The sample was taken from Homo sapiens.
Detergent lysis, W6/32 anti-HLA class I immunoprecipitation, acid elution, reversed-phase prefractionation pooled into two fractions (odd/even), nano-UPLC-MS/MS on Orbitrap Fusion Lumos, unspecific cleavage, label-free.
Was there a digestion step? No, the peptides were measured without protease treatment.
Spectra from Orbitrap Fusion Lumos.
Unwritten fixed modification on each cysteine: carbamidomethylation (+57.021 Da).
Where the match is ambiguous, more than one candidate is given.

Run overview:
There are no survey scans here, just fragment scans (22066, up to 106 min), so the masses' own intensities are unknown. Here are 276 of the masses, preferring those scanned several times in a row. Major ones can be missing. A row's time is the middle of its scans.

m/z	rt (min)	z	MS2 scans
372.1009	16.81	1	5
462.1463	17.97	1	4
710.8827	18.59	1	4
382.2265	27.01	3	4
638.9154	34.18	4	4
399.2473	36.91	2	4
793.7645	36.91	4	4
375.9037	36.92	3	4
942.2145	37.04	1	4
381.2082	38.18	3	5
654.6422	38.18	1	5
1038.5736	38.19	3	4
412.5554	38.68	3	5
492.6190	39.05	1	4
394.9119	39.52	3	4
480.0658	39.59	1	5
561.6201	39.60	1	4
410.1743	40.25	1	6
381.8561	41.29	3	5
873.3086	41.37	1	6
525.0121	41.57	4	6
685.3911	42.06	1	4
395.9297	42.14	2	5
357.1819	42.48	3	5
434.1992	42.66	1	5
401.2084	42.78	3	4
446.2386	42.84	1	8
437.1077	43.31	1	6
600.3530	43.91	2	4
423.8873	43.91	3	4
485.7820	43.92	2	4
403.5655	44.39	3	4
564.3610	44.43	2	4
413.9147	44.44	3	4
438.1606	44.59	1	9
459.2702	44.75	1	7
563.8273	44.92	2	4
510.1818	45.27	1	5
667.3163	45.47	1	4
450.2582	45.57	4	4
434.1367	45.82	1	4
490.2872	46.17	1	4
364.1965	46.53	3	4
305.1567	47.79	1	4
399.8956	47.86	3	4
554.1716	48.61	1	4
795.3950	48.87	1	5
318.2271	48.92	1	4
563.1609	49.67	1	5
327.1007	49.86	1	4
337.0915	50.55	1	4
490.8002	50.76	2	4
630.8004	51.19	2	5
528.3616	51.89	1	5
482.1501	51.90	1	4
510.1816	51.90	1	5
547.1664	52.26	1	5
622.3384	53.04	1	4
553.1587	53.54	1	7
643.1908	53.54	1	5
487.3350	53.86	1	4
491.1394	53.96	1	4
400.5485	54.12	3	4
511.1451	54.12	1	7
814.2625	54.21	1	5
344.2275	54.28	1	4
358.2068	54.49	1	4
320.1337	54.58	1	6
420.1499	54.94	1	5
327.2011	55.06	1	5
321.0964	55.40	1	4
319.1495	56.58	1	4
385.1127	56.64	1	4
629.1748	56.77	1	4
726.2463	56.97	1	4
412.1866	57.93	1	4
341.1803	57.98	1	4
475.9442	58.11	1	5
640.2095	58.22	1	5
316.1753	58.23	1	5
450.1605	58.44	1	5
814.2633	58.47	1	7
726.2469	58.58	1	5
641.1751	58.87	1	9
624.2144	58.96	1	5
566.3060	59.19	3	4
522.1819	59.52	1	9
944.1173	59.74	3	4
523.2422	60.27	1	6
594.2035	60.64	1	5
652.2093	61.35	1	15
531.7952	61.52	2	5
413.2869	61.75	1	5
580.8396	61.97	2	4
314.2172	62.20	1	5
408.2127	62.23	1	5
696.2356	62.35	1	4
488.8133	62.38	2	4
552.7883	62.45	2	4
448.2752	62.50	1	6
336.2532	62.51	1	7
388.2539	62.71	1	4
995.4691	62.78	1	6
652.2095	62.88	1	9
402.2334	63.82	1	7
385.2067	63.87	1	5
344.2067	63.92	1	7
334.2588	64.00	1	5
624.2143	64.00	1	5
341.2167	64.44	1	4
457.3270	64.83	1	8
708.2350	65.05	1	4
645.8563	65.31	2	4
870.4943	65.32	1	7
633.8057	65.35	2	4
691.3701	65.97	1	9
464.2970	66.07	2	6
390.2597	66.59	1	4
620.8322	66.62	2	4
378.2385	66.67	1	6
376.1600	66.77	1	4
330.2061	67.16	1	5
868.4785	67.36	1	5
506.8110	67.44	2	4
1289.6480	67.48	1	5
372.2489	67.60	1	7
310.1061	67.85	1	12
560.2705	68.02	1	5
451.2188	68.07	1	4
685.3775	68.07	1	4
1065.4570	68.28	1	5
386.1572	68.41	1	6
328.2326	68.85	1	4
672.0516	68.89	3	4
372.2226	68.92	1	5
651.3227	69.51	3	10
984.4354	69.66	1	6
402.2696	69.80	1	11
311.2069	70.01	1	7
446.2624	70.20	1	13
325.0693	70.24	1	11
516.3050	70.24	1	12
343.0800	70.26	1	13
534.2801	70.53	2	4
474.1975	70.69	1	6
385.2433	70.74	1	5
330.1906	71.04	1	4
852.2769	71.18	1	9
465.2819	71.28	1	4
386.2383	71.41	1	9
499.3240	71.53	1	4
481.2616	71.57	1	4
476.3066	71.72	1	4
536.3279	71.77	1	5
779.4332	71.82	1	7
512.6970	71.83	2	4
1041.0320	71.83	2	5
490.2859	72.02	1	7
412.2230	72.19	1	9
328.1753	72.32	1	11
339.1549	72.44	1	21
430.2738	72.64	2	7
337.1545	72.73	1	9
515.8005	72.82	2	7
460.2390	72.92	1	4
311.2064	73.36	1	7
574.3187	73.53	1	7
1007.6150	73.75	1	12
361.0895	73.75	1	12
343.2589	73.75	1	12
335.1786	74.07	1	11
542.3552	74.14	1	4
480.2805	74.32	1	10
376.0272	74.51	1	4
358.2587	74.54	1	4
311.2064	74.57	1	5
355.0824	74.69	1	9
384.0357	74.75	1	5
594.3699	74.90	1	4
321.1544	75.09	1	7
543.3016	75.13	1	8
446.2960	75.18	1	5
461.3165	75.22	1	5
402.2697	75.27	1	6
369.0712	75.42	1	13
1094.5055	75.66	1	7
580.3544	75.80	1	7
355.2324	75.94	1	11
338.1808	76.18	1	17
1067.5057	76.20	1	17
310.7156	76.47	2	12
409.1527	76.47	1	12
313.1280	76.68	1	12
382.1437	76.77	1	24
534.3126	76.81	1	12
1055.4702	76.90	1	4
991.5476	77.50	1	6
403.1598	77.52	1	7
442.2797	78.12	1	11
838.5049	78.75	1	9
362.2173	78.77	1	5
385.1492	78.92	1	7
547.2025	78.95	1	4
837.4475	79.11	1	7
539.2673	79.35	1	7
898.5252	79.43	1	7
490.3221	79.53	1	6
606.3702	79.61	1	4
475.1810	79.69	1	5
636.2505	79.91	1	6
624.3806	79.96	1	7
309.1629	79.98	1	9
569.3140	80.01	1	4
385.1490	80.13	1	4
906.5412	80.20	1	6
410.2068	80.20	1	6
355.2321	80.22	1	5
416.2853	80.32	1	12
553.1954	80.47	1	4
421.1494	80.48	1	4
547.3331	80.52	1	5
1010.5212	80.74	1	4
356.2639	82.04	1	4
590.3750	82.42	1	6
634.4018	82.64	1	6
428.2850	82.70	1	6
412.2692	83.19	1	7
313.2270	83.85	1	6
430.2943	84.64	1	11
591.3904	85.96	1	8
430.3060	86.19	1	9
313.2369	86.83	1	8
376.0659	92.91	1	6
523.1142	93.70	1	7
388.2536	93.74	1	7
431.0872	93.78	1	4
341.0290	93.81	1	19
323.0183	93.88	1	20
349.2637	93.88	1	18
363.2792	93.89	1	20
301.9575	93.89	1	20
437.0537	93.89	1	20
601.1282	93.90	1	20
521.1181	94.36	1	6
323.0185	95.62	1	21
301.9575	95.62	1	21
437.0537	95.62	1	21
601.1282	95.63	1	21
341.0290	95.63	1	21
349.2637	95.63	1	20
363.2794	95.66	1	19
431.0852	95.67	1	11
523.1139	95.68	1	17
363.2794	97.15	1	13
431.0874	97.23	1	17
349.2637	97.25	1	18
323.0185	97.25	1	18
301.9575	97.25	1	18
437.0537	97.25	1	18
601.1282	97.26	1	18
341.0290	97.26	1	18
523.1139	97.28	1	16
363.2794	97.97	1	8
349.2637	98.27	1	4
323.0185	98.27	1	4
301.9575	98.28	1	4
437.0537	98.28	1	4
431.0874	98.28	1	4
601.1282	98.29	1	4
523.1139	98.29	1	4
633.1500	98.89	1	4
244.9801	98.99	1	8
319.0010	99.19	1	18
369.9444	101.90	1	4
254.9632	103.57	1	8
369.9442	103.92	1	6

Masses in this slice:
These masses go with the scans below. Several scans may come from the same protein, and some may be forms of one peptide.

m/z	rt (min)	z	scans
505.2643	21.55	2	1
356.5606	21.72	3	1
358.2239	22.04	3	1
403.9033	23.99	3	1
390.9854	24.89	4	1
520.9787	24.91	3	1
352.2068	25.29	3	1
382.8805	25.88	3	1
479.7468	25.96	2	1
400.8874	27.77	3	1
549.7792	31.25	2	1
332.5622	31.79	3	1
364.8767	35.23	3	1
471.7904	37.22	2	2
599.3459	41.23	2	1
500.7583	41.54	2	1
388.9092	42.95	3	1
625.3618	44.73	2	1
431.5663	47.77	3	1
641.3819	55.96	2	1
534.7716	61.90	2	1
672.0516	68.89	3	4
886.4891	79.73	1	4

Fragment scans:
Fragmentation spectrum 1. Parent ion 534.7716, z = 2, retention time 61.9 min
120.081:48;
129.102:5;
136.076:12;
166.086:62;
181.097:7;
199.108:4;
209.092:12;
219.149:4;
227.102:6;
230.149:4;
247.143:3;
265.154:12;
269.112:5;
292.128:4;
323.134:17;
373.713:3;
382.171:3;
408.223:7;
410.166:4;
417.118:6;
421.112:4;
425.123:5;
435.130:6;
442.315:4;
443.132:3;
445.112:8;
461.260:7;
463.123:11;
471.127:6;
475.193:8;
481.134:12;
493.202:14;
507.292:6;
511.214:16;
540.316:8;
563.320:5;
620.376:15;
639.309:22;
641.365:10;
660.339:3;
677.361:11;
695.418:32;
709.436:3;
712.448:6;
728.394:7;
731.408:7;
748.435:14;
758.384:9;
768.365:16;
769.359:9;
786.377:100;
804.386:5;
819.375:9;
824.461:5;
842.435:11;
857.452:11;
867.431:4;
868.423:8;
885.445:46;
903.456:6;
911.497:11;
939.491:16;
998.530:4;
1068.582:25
Likeliest peptide: EPNSTKFVF, very high, 99%
Source protein: SWI/SNF-related matrix-associated actin-dependent regulator of chromatin subfamily A member 5 (SMARCA5, O60264)
Peaks accounted for: 120.081 = F immonium; 166.086 = y1; 199.108 = a2; 209.092 = b2-H2O; 227.102 = b2; 230.149 = internal-TK; 247.143 = y2-H2O; 265.154 = y2; 323.134 = b3-H2O; 410.166 = b4-H2O; 511.214 = b5-H2O; 540.316 = y4; 639.309 = b6-H2O; 641.365 = y5; 728.394 = y6; 786.377 = b7-H2O; 804.386 = b7; 842.435 = y7; 885.445 = b8-H2O; 903.456 = b8; 939.491 = y8

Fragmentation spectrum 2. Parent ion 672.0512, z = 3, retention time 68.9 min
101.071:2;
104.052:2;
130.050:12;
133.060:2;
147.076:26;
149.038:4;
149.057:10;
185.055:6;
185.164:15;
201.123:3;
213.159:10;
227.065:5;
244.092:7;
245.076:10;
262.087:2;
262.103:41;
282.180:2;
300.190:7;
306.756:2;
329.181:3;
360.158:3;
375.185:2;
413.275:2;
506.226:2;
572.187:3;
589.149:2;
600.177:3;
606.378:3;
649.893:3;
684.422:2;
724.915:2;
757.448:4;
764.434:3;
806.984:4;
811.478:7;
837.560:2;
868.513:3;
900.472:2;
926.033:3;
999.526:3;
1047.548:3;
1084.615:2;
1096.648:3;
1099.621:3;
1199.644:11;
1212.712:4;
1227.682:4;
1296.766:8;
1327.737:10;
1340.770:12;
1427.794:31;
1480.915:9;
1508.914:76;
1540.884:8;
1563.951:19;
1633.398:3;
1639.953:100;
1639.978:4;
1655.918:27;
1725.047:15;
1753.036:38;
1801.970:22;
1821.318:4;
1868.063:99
Likeliest peptide: LVSIQKSIVSRSPIMIDQ, very high, 99%
Source protein: Fibrous sheath-interacting protein 2 (FSIP2, Q5CZC0)
Peaks accounted for: 101.071 = Q immonium; 104.052 = M immonium; 130.050 = y1-NH3; 147.076 = y1; 185.164 = a2; 201.123 = internal-SI; 213.159 = b2; 244.092 = y2-H2O; 245.076 = y2-NH3; 262.103 = y2; 282.180 = b3-H2O; 300.190 = b3; 329.181 = internal-SIQ; 360.158 = internal-MID; 375.185 = y3; 413.275 = b4; 506.226 = y4; 606.378 = b11(2+); 649.893 = b12(2+); 811.478 = b15-H2O(2+); 868.513 = b16-NH3(2+); 1480.915 = a14; 1508.914 = b14; 1639.953 = b15; 1725.047 = a16; 1753.036 = b16; 1801.970 = y16; 1868.063 = b17

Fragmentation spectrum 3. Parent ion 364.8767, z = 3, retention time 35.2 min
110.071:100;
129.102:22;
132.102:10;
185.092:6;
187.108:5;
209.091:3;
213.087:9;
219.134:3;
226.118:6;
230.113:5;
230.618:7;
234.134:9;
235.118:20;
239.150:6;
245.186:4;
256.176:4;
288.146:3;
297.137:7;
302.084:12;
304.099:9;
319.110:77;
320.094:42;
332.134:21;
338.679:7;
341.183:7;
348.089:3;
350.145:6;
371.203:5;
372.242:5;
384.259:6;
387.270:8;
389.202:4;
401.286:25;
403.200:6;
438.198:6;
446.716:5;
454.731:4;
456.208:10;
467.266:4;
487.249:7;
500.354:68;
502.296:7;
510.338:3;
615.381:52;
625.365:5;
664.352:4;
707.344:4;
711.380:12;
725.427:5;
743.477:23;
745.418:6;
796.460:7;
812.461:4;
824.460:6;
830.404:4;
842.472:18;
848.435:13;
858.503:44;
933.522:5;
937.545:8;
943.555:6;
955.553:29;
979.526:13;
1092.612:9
Likeliest peptide: HPDKDVRLL, very high, 99%
Source protein: Sister chromatid cohesion protein PDS5 homolog B (PDS5B, Q9NTI5)
Peaks accounted for: 110.071 = H immonium; 132.102 = y1; 185.092 = internal-PD-CO; 213.087 = internal-PD; 230.618 = b4-H2O(2+); 235.118 = b2; 245.186 = y2; 256.176 = internal-VR; 297.137 = b5(2+); 332.134 = b3-H2O; 341.183 = internal-PDK; 350.145 = b3; 371.203 = internal-DVR; 372.242 = y6(2+); 384.259 = y3-NH3; 401.286 = y3; 456.208 = internal-PDKD; 500.354 = y4; 615.381 = y5; 711.380 = internal-PDKDVR; 743.477 = y6; 848.435 = b7; 858.503 = y7; 937.545 = y8-H2O; 955.553 = y8; 1092.612 = p

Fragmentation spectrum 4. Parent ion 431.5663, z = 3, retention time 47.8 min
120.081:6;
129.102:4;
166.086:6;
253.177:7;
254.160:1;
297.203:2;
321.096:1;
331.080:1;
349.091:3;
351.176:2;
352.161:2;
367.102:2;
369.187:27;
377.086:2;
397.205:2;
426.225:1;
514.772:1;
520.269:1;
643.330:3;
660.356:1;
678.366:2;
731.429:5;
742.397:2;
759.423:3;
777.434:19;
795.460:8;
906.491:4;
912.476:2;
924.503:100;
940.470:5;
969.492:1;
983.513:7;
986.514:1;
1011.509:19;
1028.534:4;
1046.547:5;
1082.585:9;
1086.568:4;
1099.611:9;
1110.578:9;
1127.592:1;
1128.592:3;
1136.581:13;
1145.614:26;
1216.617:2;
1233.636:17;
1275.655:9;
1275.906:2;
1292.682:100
Likeliest peptide: RPDERRFAVF, very high, 99%
Source protein: DDB1- and CUL4-associated factor 11 (DCAF11, Q8TEB1)
Peaks accounted for: 120.081 = F immonium; 166.086 = y1; 254.160 = b2; 351.176 = b3-H2O; 352.161 = b3-NH3; 369.187 = b3; 397.205 = b6-NH3(2+); 514.772 = b8(2+); 520.269 = y8(2+); 795.460 = y6; 906.491 = y7-H2O; 924.503 = y7; 940.470 = b7-NH3; 1011.509 = b8-NH3; 1028.534 = b8; 1110.578 = b9-NH3; 1136.581 = y9; 1292.682 = p

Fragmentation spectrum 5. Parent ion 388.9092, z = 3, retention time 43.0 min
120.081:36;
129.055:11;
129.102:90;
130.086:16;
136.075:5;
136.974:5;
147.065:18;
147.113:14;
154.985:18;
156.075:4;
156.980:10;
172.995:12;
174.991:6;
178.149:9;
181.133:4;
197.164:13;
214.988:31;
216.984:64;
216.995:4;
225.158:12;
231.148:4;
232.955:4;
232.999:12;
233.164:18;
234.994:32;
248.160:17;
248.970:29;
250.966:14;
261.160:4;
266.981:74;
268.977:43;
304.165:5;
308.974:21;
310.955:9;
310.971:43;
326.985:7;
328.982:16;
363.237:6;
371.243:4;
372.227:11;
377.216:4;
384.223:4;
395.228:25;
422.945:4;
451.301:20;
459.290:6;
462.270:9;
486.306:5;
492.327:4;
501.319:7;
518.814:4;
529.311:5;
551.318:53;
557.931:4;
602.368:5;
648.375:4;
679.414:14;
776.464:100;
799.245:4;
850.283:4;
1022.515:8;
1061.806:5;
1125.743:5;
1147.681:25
Likeliest peptide: KLFPKGVFTK, very high, 99%
Source protein: Peroxiredoxin-6 (PRDX6, P30041)
Peaks accounted for: 120.081 = F immonium; 129.102 = y1-H2O; 130.086 = y1-NH3; 147.113 = y1; 225.158 = b2-NH3; 248.160 = y2; 304.165 = internal-GVF; 371.243 = b3-H2O; 372.227 = b3-NH3; 377.216 = y3-H2O; 395.228 = y3; 462.270 = y8(2+); 486.306 = b4; 518.814 = y9(2+); 529.311 = internal-PKGVF; 551.318 = y5; 679.414 = y6; 776.464 = y7

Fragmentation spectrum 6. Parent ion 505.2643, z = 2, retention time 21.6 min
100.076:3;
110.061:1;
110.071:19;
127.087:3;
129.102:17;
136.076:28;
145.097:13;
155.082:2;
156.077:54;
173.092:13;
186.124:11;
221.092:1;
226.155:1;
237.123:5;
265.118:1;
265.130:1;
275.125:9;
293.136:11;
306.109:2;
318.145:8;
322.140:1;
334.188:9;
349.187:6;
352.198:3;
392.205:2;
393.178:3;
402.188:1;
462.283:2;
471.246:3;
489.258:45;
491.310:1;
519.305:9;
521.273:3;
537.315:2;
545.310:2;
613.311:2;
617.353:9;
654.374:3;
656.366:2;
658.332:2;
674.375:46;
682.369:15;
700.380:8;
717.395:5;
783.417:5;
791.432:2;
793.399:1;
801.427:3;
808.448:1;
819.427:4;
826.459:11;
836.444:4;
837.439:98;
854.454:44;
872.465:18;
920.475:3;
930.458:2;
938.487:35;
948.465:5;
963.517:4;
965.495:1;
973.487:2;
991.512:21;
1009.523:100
Likeliest peptide: ATYGKPVHH, very high, 99%
Source protein: Large ribosomal subunit protein eL15 (RPL15, P61313)
Peaks accounted for: 110.071 = H immonium; 136.076 = Y immonium; 145.097 = a2; 155.082 = b2-H2O; 156.077 = y1; 173.092 = b2; 186.124 = internal-GK; 221.092 = internal-YG; 226.155 = internal-KP; 237.123 = internal-TY-CO; 265.118 = internal-TY; 275.125 = y2-H2O; 293.136 = y2; 318.145 = b3-H2O; 322.140 = internal-TYG; 334.188 = internal-PVH; 349.187 = internal-YGK; 392.205 = y3; 393.178 = b4; 462.283 = internal-KPVH; 471.246 = y4-H2O; 489.258 = y4; 521.273 = b5; 617.353 = y5; 674.375 = y6; 717.395 = b7; 826.459 = a8; 836.444 = b8-H2O; 837.439 = y7; 854.454 = b8; 920.475 = y8-H2O; 938.487 = y8; 1009.523 = p

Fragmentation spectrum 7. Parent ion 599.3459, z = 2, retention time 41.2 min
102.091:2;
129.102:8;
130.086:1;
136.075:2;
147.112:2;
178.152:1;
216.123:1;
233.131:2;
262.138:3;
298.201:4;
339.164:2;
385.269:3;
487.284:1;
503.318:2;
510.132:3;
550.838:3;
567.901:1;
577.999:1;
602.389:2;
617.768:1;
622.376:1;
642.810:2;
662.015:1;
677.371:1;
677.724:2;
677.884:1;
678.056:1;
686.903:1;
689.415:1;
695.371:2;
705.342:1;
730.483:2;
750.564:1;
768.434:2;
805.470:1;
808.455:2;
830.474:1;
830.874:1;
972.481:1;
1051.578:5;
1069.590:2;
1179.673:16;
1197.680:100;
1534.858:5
Likeliest peptide: (-17.03)-QLNEKVLKDK, high, 90%
Source protein: WW domain-binding protein 11 (WBP11, Q9Y2W2)
Peaks accounted for: 129.102 = y1-H2O; 130.086 = y1-NH3; 147.112 = y1; 262.138 = y2; 339.164 = b3; 487.284 = y8(2+); 503.318 = y4; 602.389 = y5; 695.371 = b6; 730.483 = y6; 808.455 = b7; 1051.578 = b9; 1197.680 = p

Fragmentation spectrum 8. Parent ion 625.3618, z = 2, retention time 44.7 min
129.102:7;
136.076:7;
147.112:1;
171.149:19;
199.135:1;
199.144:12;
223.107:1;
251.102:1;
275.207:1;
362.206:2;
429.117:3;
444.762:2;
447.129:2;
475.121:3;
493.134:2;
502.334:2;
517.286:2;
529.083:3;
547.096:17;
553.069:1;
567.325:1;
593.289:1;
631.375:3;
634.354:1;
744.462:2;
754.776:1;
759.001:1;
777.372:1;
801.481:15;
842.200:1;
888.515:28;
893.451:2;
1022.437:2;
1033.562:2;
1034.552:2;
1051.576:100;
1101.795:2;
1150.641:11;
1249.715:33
Likeliest peptide: VVYSGLENIKK, very high, 99%
Source protein: NmrA-like family domain-containing protein 1 (NMRAL1, Q9HBL8)
Peaks accounted for: 129.102 = y1-H2O; 136.076 = Y immonium; 147.112 = y1; 171.149 = a2; 199.144 = b2; 223.107 = internal-YS-CO; 251.102 = internal-YS; 275.207 = y2; 362.206 = b3; 444.762 = y8(2+); 502.334 = y4; 517.286 = y9-H2O(2+); 631.375 = y5; 744.462 = y6; 801.481 = y7; 888.515 = y8; 1033.562 = y9-H2O; 1034.552 = y9-NH3; 1051.576 = y9; 1150.641 = y10; 1249.715 = p

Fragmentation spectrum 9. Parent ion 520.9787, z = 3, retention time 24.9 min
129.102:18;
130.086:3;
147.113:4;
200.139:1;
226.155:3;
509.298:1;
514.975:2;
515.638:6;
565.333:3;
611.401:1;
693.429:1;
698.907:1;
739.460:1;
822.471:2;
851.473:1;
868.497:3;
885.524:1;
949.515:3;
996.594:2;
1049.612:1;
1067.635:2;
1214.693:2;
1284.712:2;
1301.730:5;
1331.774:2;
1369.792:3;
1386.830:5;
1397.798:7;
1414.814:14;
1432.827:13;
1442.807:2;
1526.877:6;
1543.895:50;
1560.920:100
Likeliest peptide: KTRPKQEKAFSLK, very high, 99%
Source protein: Protein LYRIC (MTDH, Q86UE4)
Peaks accounted for: 129.102 = y1-H2O; 130.086 = y1-NH3; 147.113 = y1; 514.975 = p-H2O(3+); 565.333 = y5; 611.401 = b5; 693.429 = y6; 698.907 = b12-H2O(2+); 739.460 = b6; 822.471 = y7; 851.473 = b7-NH3; 868.497 = b7; 996.594 = b8; 1049.612 = b9-H2O; 1067.635 = b9; 1214.693 = b10; 1284.712 = b11-NH3; 1301.730 = b11; 1331.774 = y11; 1397.798 = b12-NH3; 1414.814 = b12; 1432.827 = y12; 1560.920 = p

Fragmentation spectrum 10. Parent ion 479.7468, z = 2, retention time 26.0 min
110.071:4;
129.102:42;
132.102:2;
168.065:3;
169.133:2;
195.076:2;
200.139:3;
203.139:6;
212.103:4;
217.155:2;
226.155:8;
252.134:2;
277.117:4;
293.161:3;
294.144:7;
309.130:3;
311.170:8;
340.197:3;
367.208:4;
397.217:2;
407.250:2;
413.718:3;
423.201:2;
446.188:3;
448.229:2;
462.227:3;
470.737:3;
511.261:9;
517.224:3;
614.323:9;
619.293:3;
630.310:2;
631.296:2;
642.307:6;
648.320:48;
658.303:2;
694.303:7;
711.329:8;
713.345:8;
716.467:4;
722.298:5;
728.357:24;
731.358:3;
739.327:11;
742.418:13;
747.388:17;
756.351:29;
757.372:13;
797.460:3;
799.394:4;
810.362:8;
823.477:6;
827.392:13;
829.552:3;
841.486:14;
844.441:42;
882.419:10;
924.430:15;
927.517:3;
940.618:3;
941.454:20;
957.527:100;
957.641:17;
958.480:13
Likeliest peptide: NPVHNGHAL, very high, 99%
Source protein: Bifunctional 3'-phosphoadenosine 5'-phosphosulfate synthase 1 (PAPSS1, O43252) (or a close relative)
Peaks accounted for: 110.071 = H immonium; 132.102 = y1; 195.076 = b2-NH3; 203.139 = y2; 212.103 = b2; 293.161 = b3-H2O; 294.144 = b3-NH3; 309.130 = internal-HNG; 311.170 = b3; 340.197 = y3; 397.217 = y4; 446.188 = internal-HNGH; 448.229 = b4; 470.737 = p-H2O(2+); 511.261 = y5; 619.293 = b6; 631.296 = y6-NH3; 642.307 = internal-PVHNGH; 648.320 = y6; 728.357 = a7; 739.327 = b7-NH3; 747.388 = y7; 756.351 = b7; 799.394 = a8; 810.362 = b8-NH3; 827.392 = b8; 844.441 = y8; 958.480 = p

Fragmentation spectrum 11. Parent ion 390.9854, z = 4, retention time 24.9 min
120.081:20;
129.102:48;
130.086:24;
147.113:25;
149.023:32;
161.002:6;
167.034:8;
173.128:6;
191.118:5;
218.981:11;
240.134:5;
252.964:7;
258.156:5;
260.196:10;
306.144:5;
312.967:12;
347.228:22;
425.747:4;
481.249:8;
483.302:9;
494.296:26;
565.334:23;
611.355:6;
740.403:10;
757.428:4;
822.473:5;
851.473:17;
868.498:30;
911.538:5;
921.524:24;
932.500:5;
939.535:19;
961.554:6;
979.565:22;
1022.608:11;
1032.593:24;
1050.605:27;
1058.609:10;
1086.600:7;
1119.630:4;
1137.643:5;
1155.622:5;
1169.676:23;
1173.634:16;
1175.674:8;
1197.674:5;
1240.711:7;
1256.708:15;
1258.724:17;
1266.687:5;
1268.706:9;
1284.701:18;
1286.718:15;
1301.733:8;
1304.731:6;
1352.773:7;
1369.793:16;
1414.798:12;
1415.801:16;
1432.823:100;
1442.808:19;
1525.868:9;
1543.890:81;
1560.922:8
Same neutral mass as scan 9, at another charge and at about the same time. The peaks in common include that scan's b7, b11, y1, y5, y7 and y12.
Likeliest peptide: KTRPKQEKAFSLK, very high, 99%
Source protein: Protein LYRIC (MTDH, Q86UE4)
Peaks accounted for: 120.081 = F immonium; 129.102 = y1-H2O; 130.086 = y1-NH3; 147.113 = y1; 258.156 = internal-TR; 260.196 = y2; 306.144 = internal-AFS; 347.228 = y3; 425.747 = b7-H2O(2+); 483.302 = b4; 494.296 = y4; 565.334 = y5; 822.473 = y7; 851.473 = b7-NH3; 868.498 = b7; 979.565 = b8-NH3; 1050.605 = b9-NH3; 1175.674 = y10; 1197.674 = b10-NH3; 1284.701 = b11-NH3; 1301.733 = b11; 1415.801 = y12-NH3; 1432.823 = y12; 1560.922 = p

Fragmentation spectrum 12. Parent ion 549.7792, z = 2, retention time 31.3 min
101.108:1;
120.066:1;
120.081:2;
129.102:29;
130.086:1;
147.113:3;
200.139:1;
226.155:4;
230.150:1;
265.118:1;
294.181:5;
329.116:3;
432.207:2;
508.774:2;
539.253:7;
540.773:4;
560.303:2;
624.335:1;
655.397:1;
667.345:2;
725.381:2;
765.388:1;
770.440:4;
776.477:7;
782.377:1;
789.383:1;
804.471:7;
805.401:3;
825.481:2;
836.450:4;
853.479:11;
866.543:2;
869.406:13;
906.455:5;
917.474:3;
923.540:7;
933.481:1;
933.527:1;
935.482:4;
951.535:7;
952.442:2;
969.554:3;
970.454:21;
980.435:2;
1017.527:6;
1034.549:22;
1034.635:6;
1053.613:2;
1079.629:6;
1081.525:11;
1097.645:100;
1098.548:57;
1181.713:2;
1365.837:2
Likeliest peptide: KTSDKPLM(+15.99)Y, very high, 99%
Source protein: Ubinuclein-2 (UBN2, Q6ZU65)
Peaks accounted for: 101.108 = a1; 230.150 = b2; 265.118 = y2-CH4SO; 329.116 = y2; 432.207 = b4; 539.253 = y4; 540.773 = p-H2O(2+); 560.303 = b5; 667.345 = y5; 770.440 = b7; 782.377 = y6; 853.479 = b8-CH4SO; 869.406 = y7; 906.455 = y8-CH4SO; 917.474 = b8; 952.442 = y8-H2O; 970.454 = y8; 1098.548 = p

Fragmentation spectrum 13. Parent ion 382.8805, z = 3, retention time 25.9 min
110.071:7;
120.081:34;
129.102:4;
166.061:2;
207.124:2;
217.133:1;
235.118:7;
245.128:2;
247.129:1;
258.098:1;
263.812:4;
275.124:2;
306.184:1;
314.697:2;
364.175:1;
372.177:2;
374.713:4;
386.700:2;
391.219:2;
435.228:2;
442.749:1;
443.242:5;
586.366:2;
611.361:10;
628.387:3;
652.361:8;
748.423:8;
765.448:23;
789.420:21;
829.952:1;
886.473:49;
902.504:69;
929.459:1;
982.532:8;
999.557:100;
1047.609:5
Likeliest peptide: FPHHPRRSL, very high, 99%
Source protein: Zinc finger protein 446 (ZNF446, Q9NWS9)
Peaks accounted for: 110.071 = H immonium; 120.081 = F immonium; 207.124 = internal-PH-CO; 217.133 = a2; 235.118 = internal-PH; 245.128 = b2; 247.129 = internal-HH-CO; 275.124 = internal-HH; 306.184 = y5-NH3(2+); 314.697 = y5(2+); 364.175 = b3-H2O; 372.177 = internal-PHH; 374.713 = y6-NH3(2+); 386.700 = b6(2+); 391.219 = internal-HPR; 442.749 = y7-H2O(2+); 443.242 = y7-NH3(2+); 611.361 = y5-NH3; 628.387 = y5; 748.423 = y6-NH3; 765.448 = y6; 902.504 = y7; 982.532 = y8-NH3; 999.557 = y8

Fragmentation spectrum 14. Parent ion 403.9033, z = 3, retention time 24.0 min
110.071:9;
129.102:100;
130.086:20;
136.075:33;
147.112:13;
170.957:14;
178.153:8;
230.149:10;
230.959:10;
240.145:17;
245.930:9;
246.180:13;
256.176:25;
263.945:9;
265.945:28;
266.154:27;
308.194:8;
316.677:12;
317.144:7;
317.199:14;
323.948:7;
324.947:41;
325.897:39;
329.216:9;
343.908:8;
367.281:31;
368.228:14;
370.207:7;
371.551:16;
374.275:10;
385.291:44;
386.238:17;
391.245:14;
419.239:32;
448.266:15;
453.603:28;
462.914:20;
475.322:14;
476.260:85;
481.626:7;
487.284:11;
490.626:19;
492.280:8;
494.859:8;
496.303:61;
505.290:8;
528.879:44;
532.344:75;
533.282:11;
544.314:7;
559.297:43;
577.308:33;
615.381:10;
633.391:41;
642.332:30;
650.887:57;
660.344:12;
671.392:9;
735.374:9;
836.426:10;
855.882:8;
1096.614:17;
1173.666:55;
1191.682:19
Likeliest peptide: RVYGTTGTKVK, very high, 99%
Source protein: Pre-mRNA 3'-end-processing factor FIP1 (FIP1L1, Q6UN15)
Peaks accounted for: 129.102 = y1-H2O; 130.086 = y1-NH3; 136.075 = Y immonium; 147.112 = y1; 246.180 = y2; 256.176 = b2; 308.194 = y6-H2O(2+); 317.144 = internal-GTTG; 317.199 = y6(2+); 329.216 = internal-TKV; 374.275 = y3; 386.238 = internal-GTKV; 391.245 = a3; 419.239 = b3; 448.266 = a4; 475.322 = y4; 476.260 = b4; 532.344 = y5; 559.297 = b5-H2O; 577.308 = b5; 615.381 = y6-H2O; 633.391 = y6; 660.344 = b6-H2O; 735.374 = b7; 836.426 = b8

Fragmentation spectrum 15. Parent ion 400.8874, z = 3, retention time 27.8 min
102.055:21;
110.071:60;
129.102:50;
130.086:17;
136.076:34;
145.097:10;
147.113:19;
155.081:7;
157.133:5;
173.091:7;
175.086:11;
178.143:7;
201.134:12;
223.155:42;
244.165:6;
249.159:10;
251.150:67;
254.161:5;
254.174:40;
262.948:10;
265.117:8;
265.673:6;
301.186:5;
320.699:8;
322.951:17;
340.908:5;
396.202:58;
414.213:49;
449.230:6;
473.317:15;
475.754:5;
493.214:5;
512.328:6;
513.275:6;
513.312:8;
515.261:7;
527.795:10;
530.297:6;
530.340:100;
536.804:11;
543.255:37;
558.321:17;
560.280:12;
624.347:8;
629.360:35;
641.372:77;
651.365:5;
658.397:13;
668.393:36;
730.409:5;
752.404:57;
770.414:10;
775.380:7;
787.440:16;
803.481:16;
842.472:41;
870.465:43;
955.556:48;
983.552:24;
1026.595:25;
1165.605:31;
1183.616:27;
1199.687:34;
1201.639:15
Likeliest peptide: HLYEQGGRLK, very high, 99%
Source protein: Ubinuclein-1 (UBN1, Q9NPG3)
Peaks accounted for: 102.055 = E immonium; 110.071 = H immonium; 129.102 = y1-H2O; 130.086 = y1-NH3; 136.076 = Y immonium; 147.113 = y1; 223.155 = a2; 251.150 = b2; 265.673 = y5(2+); 396.202 = b3-H2O; 414.213 = b3; 473.317 = y4; 475.754 = y8(2+); 513.312 = y5-NH3; 515.261 = a4; 530.340 = y5; 543.255 = b4; 641.372 = y6-NH3; 658.397 = y6; 770.414 = y7-NH3; 787.440 = y7

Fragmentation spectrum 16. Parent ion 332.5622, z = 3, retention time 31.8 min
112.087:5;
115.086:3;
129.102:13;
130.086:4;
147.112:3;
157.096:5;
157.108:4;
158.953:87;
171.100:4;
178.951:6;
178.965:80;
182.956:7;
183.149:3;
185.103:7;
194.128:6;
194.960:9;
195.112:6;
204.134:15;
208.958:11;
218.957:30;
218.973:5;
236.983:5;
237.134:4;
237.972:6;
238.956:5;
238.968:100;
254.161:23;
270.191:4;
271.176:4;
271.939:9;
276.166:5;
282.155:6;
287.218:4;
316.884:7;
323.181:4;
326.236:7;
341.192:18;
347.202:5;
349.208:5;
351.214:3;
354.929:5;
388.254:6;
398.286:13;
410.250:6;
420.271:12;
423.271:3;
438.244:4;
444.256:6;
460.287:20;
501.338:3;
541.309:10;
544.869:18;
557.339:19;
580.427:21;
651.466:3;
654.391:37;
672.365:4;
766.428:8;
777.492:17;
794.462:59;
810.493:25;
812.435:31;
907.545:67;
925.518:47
Likeliest peptide: RLKPLAIGK, high, 90%
Source protein: Jerky protein homolog (JRK, O75564)
Peaks accounted for: 112.087 = R-NH3 immonium; 129.102 = y1-H2O; 130.086 = y1-NH3; 147.112 = y1; 204.134 = y2; 270.191 = b2; 388.254 = y4; 398.286 = b3; 501.338 = y5

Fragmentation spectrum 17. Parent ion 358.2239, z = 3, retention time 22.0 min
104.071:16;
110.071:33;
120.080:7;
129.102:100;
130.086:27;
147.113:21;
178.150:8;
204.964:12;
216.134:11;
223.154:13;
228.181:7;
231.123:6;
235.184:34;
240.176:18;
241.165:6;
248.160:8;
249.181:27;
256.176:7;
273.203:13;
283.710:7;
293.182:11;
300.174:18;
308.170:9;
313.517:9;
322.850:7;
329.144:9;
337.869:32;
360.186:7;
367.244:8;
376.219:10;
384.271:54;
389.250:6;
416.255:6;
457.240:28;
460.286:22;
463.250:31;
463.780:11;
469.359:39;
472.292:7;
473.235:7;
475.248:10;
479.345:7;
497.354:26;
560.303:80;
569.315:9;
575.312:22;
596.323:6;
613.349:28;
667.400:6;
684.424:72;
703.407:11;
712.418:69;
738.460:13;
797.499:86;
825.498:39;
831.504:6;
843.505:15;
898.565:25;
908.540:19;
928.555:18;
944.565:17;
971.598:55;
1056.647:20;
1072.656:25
Likeliest peptide: RTRQAVITK, very high, 99%
Source protein: ATP synthase F(1) complex subunit gamma, mitochondrial (ATP5F1C, P36542)
Peaks accounted for: 129.102 = y1-H2O; 130.086 = y1-NH3; 147.113 = y1; 248.160 = y2; 463.780 = b8(2+); 596.323 = b5-NH3; 613.349 = b5; 684.424 = a6; 712.418 = b6; 797.499 = y7-H2O; 825.498 = b7; 908.540 = b8-H2O; 1072.656 = p

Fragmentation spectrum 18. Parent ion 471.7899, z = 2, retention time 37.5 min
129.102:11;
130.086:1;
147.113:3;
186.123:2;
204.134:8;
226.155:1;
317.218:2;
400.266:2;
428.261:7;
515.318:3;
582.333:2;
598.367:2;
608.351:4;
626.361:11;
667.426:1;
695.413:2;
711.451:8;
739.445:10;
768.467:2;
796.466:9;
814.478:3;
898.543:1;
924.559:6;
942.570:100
Likeliest peptide: RTGIPTLGK, very high, 99%
Source protein: Bifunctional methylenetetrahydrofolate dehydrogenase/cyclohydrolase, mitochondrial (MTHFD2, P13995)
Peaks accounted for: 129.102 = y1-H2O; 130.086 = y1-NH3; 147.113 = y1; 186.123 = y2-H2O; 204.134 = y2; 317.218 = y3; 400.266 = a4; 428.261 = b4; 515.318 = y5; 598.367 = a6; 608.351 = b6-H2O; 626.361 = b6; 711.451 = a7; 739.445 = b7; 768.467 = y8-H2O; 796.466 = b8; 942.570 = p

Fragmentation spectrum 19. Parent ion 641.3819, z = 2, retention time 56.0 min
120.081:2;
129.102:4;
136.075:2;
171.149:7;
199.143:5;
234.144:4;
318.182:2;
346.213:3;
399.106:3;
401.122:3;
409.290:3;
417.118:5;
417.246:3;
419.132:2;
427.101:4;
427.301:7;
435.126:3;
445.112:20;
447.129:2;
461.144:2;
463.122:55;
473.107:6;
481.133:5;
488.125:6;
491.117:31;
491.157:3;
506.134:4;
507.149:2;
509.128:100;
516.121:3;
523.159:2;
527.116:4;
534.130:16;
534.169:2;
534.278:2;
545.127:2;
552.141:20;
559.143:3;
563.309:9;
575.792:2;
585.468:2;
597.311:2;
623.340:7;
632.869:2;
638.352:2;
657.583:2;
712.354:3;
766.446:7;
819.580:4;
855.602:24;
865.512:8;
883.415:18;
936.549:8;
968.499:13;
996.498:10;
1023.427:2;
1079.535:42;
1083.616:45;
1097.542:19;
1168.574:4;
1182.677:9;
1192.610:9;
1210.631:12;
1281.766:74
Likeliest peptide: VVFAVKQYISK, very high, 99%
Source protein: Vacuolar protein sorting-associated protein 45 (VPS45, Q9NRW7)
Peaks accounted for: 120.081 = F immonium; 129.102 = y1-H2O; 136.075 = Y immonium; 171.149 = a2; 199.143 = b2; 234.144 = y2; 346.213 = b3; 417.246 = b4; 632.869 = p-NH3(2+); 638.352 = y5; 766.446 = y6; 865.512 = y7; 936.549 = y8; 1083.616 = y9; 1182.677 = y10

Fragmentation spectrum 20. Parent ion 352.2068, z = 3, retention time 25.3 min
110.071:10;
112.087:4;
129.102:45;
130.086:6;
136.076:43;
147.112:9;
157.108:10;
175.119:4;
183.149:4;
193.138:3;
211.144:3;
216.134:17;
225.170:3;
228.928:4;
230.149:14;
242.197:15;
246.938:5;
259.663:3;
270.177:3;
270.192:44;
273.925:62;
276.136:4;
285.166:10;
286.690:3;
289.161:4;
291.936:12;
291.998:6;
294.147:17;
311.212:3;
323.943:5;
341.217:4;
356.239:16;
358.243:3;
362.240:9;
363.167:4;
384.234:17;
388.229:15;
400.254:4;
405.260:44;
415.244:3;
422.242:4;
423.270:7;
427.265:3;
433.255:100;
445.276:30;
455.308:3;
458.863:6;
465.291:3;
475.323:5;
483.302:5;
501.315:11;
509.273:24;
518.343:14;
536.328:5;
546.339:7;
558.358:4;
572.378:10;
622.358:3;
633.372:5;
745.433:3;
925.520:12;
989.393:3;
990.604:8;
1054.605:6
Likeliest peptide: RLYISKM(+15.99)K, very high, 99%
Source protein: Kinesin-1 heavy chain (KIF5B, P33176) (or a close relative)
Peaks accounted for: 112.087 = R-NH3 immonium; 129.102 = y1-H2O; 130.086 = y1-NH3; 136.076 = Y immonium; 147.112 = y1; 216.134 = internal-SK; 230.149 = y2-CH4SO; 242.197 = a2; 270.192 = b2; 276.136 = y2-H2O; 294.147 = y2; 358.243 = y3-CH4SO; 363.167 = internal-SKM(+15.99); 405.260 = a3; 415.244 = b3-H2O; 422.242 = y3; 433.255 = b3; 445.276 = y4-CH4SO; 509.273 = y4; 518.343 = a4; 546.339 = b4; 558.358 = y5-CH4SO; 622.358 = y5; 633.372 = b5; 1054.605 = p
Likely also present: RQVVPISKK, charge 3, m/z 352.23; its peaks: 285.166 = b2; 362.240 = y3; 384.234 = b3; 475.323 = y4; 483.302 = b4; 572.378 = y5

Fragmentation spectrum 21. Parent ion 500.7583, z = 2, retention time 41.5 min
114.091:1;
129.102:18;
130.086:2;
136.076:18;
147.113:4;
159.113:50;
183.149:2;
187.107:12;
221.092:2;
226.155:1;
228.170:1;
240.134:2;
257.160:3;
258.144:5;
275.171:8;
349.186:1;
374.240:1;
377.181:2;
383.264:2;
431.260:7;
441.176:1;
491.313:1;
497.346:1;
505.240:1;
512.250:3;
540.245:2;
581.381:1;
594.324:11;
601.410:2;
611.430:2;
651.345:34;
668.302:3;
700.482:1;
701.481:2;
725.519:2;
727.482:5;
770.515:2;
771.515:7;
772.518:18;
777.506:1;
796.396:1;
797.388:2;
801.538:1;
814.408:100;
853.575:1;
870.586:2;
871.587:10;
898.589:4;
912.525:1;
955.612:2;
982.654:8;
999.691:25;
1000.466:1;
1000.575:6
Likeliest peptide: SVYGYGVQK, very high, 99%
Source protein: Far upstream element-binding protein 3 (FUBP3, Q96I24)
Peaks accounted for: 129.102 = y1-H2O; 130.086 = y1-NH3; 136.076 = Y immonium; 147.113 = y1; 159.113 = a2; 187.107 = b2; 221.092 = internal-YG; 257.160 = y2-H2O; 258.144 = y2-NH3; 275.171 = y2; 374.240 = y3; 377.181 = internal-GYGV; 431.260 = y4; 441.176 = internal-YGYG; 594.324 = y5; 651.345 = y6; 797.388 = y7-NH3; 814.408 = y7

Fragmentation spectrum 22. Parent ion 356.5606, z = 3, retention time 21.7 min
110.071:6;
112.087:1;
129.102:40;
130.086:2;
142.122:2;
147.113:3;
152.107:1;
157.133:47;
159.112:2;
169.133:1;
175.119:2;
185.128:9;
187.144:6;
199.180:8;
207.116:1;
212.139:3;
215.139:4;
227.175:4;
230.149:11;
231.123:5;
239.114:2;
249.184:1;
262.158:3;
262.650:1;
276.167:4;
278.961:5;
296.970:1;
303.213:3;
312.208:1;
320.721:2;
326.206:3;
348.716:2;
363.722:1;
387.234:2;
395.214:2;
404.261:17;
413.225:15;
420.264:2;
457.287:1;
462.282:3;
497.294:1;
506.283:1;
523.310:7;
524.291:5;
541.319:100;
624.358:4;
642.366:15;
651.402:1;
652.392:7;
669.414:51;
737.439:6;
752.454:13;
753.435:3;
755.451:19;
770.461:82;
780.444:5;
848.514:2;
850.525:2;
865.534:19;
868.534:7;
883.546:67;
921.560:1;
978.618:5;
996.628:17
Likeliest peptide: ALLTKHTRK, very high, 99%
Source protein: NmrA-like family domain-containing protein 1 (NMRAL1, Q9HBL8)
Peaks accounted for: 110.071 = H immonium; 112.087 = R-NH3 immonium; 129.102 = y1-H2O; 130.086 = y1-NH3; 147.113 = y1; 157.133 = a2; 185.128 = b2; 187.144 = internal-LT-CO; 199.180 = internal-LL-CO; 212.139 = internal-TK-H2O; 215.139 = internal-LT; 227.175 = internal-LL; 230.149 = internal-TK; 239.114 = internal-HT; 262.158 = y4-H2O(2+); 262.650 = y4-NH3(2+); 303.213 = y2; 326.206 = y5-H2O(2+); 387.234 = y3-NH3; 395.214 = internal-HTR; 404.261 = y3; 523.310 = y4-H2O; 524.291 = y4-NH3; 541.319 = y4; 651.402 = y5-H2O; 652.392 = y5-NH3; 669.414 = y5; 752.454 = y6-H2O; 753.435 = y6-NH3; 770.461 = y6; 865.534 = y7-H2O; 883.546 = y7; 921.560 = b8; 978.618 = y8-H2O; 996.628 = y8

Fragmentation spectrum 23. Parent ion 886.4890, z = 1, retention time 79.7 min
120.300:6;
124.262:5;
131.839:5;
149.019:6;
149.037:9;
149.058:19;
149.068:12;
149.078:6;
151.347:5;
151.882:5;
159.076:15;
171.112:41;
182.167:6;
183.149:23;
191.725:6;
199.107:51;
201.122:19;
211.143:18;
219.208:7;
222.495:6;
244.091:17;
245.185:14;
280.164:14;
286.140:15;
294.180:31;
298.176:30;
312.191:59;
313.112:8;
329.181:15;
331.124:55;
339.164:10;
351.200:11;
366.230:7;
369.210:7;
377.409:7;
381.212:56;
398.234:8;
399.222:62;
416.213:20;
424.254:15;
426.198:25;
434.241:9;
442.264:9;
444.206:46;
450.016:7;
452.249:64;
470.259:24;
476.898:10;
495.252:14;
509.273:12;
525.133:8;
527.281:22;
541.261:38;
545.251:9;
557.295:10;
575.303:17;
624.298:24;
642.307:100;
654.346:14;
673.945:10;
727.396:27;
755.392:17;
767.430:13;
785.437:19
Likeliest peptide: TPISAGDLL, very high, 99%
Source protein: THO complex subunit 5 (THOC5, Q13769)
Peaks accounted for: 159.076 = internal-SA; 171.112 = a2; 183.149 = internal-PI-CO; 199.107 = b2; 201.122 = internal-IS; 211.143 = internal-PI; 244.091 = internal-AGD; 245.185 = y2; 280.164 = internal-PIS-H2O; 286.140 = internal-GDL; 298.176 = internal-PIS; 312.191 = b3; 329.181 = internal-ISAG; 331.124 = internal-SAGD; 369.210 = internal-PISA; 381.212 = b4-H2O; 399.222 = b4; 442.264 = a5; 452.249 = b5-H2O; 470.259 = b5; 509.273 = b6-H2O; 527.281 = b6; 541.261 = internal-PISAGD; 557.295 = y6-H2O; 575.303 = y6; 624.298 = b7-H2O; 642.307 = b7; 727.396 = a8; 755.392 = b8; 767.430 = y8-H2O; 785.437 = y8

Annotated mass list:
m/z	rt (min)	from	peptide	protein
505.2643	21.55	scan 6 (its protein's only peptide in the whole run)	ATYGKPVHH	RPL15 (rests on one peptide)
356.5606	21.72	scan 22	ALLTKHTRK	NMRAL1
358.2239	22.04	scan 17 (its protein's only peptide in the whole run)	RTRQAVITK	ATP5F1C (rests on one peptide)
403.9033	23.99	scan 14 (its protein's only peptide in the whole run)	RVYGTTGTKVK	FIP1L1 (rests on one peptide)
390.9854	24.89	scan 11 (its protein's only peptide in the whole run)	KTRPKQEKAFSLK	MTDH (rests on one peptide)
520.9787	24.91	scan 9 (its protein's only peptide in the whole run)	KTRPKQEKAFSLK	MTDH (rests on one peptide)
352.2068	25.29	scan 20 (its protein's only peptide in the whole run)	RLYISKM(+15.99)K	KIF5B (or a close relative) (rests on one peptide)
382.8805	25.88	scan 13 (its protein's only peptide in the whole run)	FPHHPRRSL	ZNF446 (rests on one peptide)
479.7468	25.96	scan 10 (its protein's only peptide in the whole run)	NPVHNGHAL	PAPSS1 (or a close relative) (rests on one peptide)
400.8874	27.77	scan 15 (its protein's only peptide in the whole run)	HLYEQGGRLK	UBN1 (rests on one peptide)
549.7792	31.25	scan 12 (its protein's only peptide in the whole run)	KTSDKPLM(+15.99)Y	UBN2 (rests on one peptide)
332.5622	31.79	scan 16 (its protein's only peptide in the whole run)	RLKPLAIGK	JRK (rests on one peptide)
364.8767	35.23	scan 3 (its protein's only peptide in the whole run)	HPDKDVRLL	PDS5B (rests on one peptide)
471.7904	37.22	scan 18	RTGIPTLGK	MTHFD2
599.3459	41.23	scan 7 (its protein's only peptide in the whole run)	(-17.03)-QLNEKVLKDK	WBP11 (rests on one peptide)
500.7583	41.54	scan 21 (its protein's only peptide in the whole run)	SVYGYGVQK	FUBP3 (rests on one peptide)
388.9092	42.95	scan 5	KLFPKGVFTK	PRDX6
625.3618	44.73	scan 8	VVYSGLENIKK	NMRAL1
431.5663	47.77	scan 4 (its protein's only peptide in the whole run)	RPDERRFAVF	DCAF11 (rests on one peptide)
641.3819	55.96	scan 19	VVFAVKQYISK	VPS45
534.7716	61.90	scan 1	EPNSTKFVF	SMARCA5
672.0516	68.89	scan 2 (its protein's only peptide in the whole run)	LVSIQKSIVSRSPIMIDQ	FSIP2 (rests on one peptide)
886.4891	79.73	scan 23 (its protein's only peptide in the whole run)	TPISAGDLL	THOC5 (rests on one peptide)

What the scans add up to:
- Scans 8 and 22: 2 peptides of NmrA-like family domain-containing protein 1 (NMRAL1, Q9HBL8). These scans cover residues 109-119 and 226-234 of its 299 residues.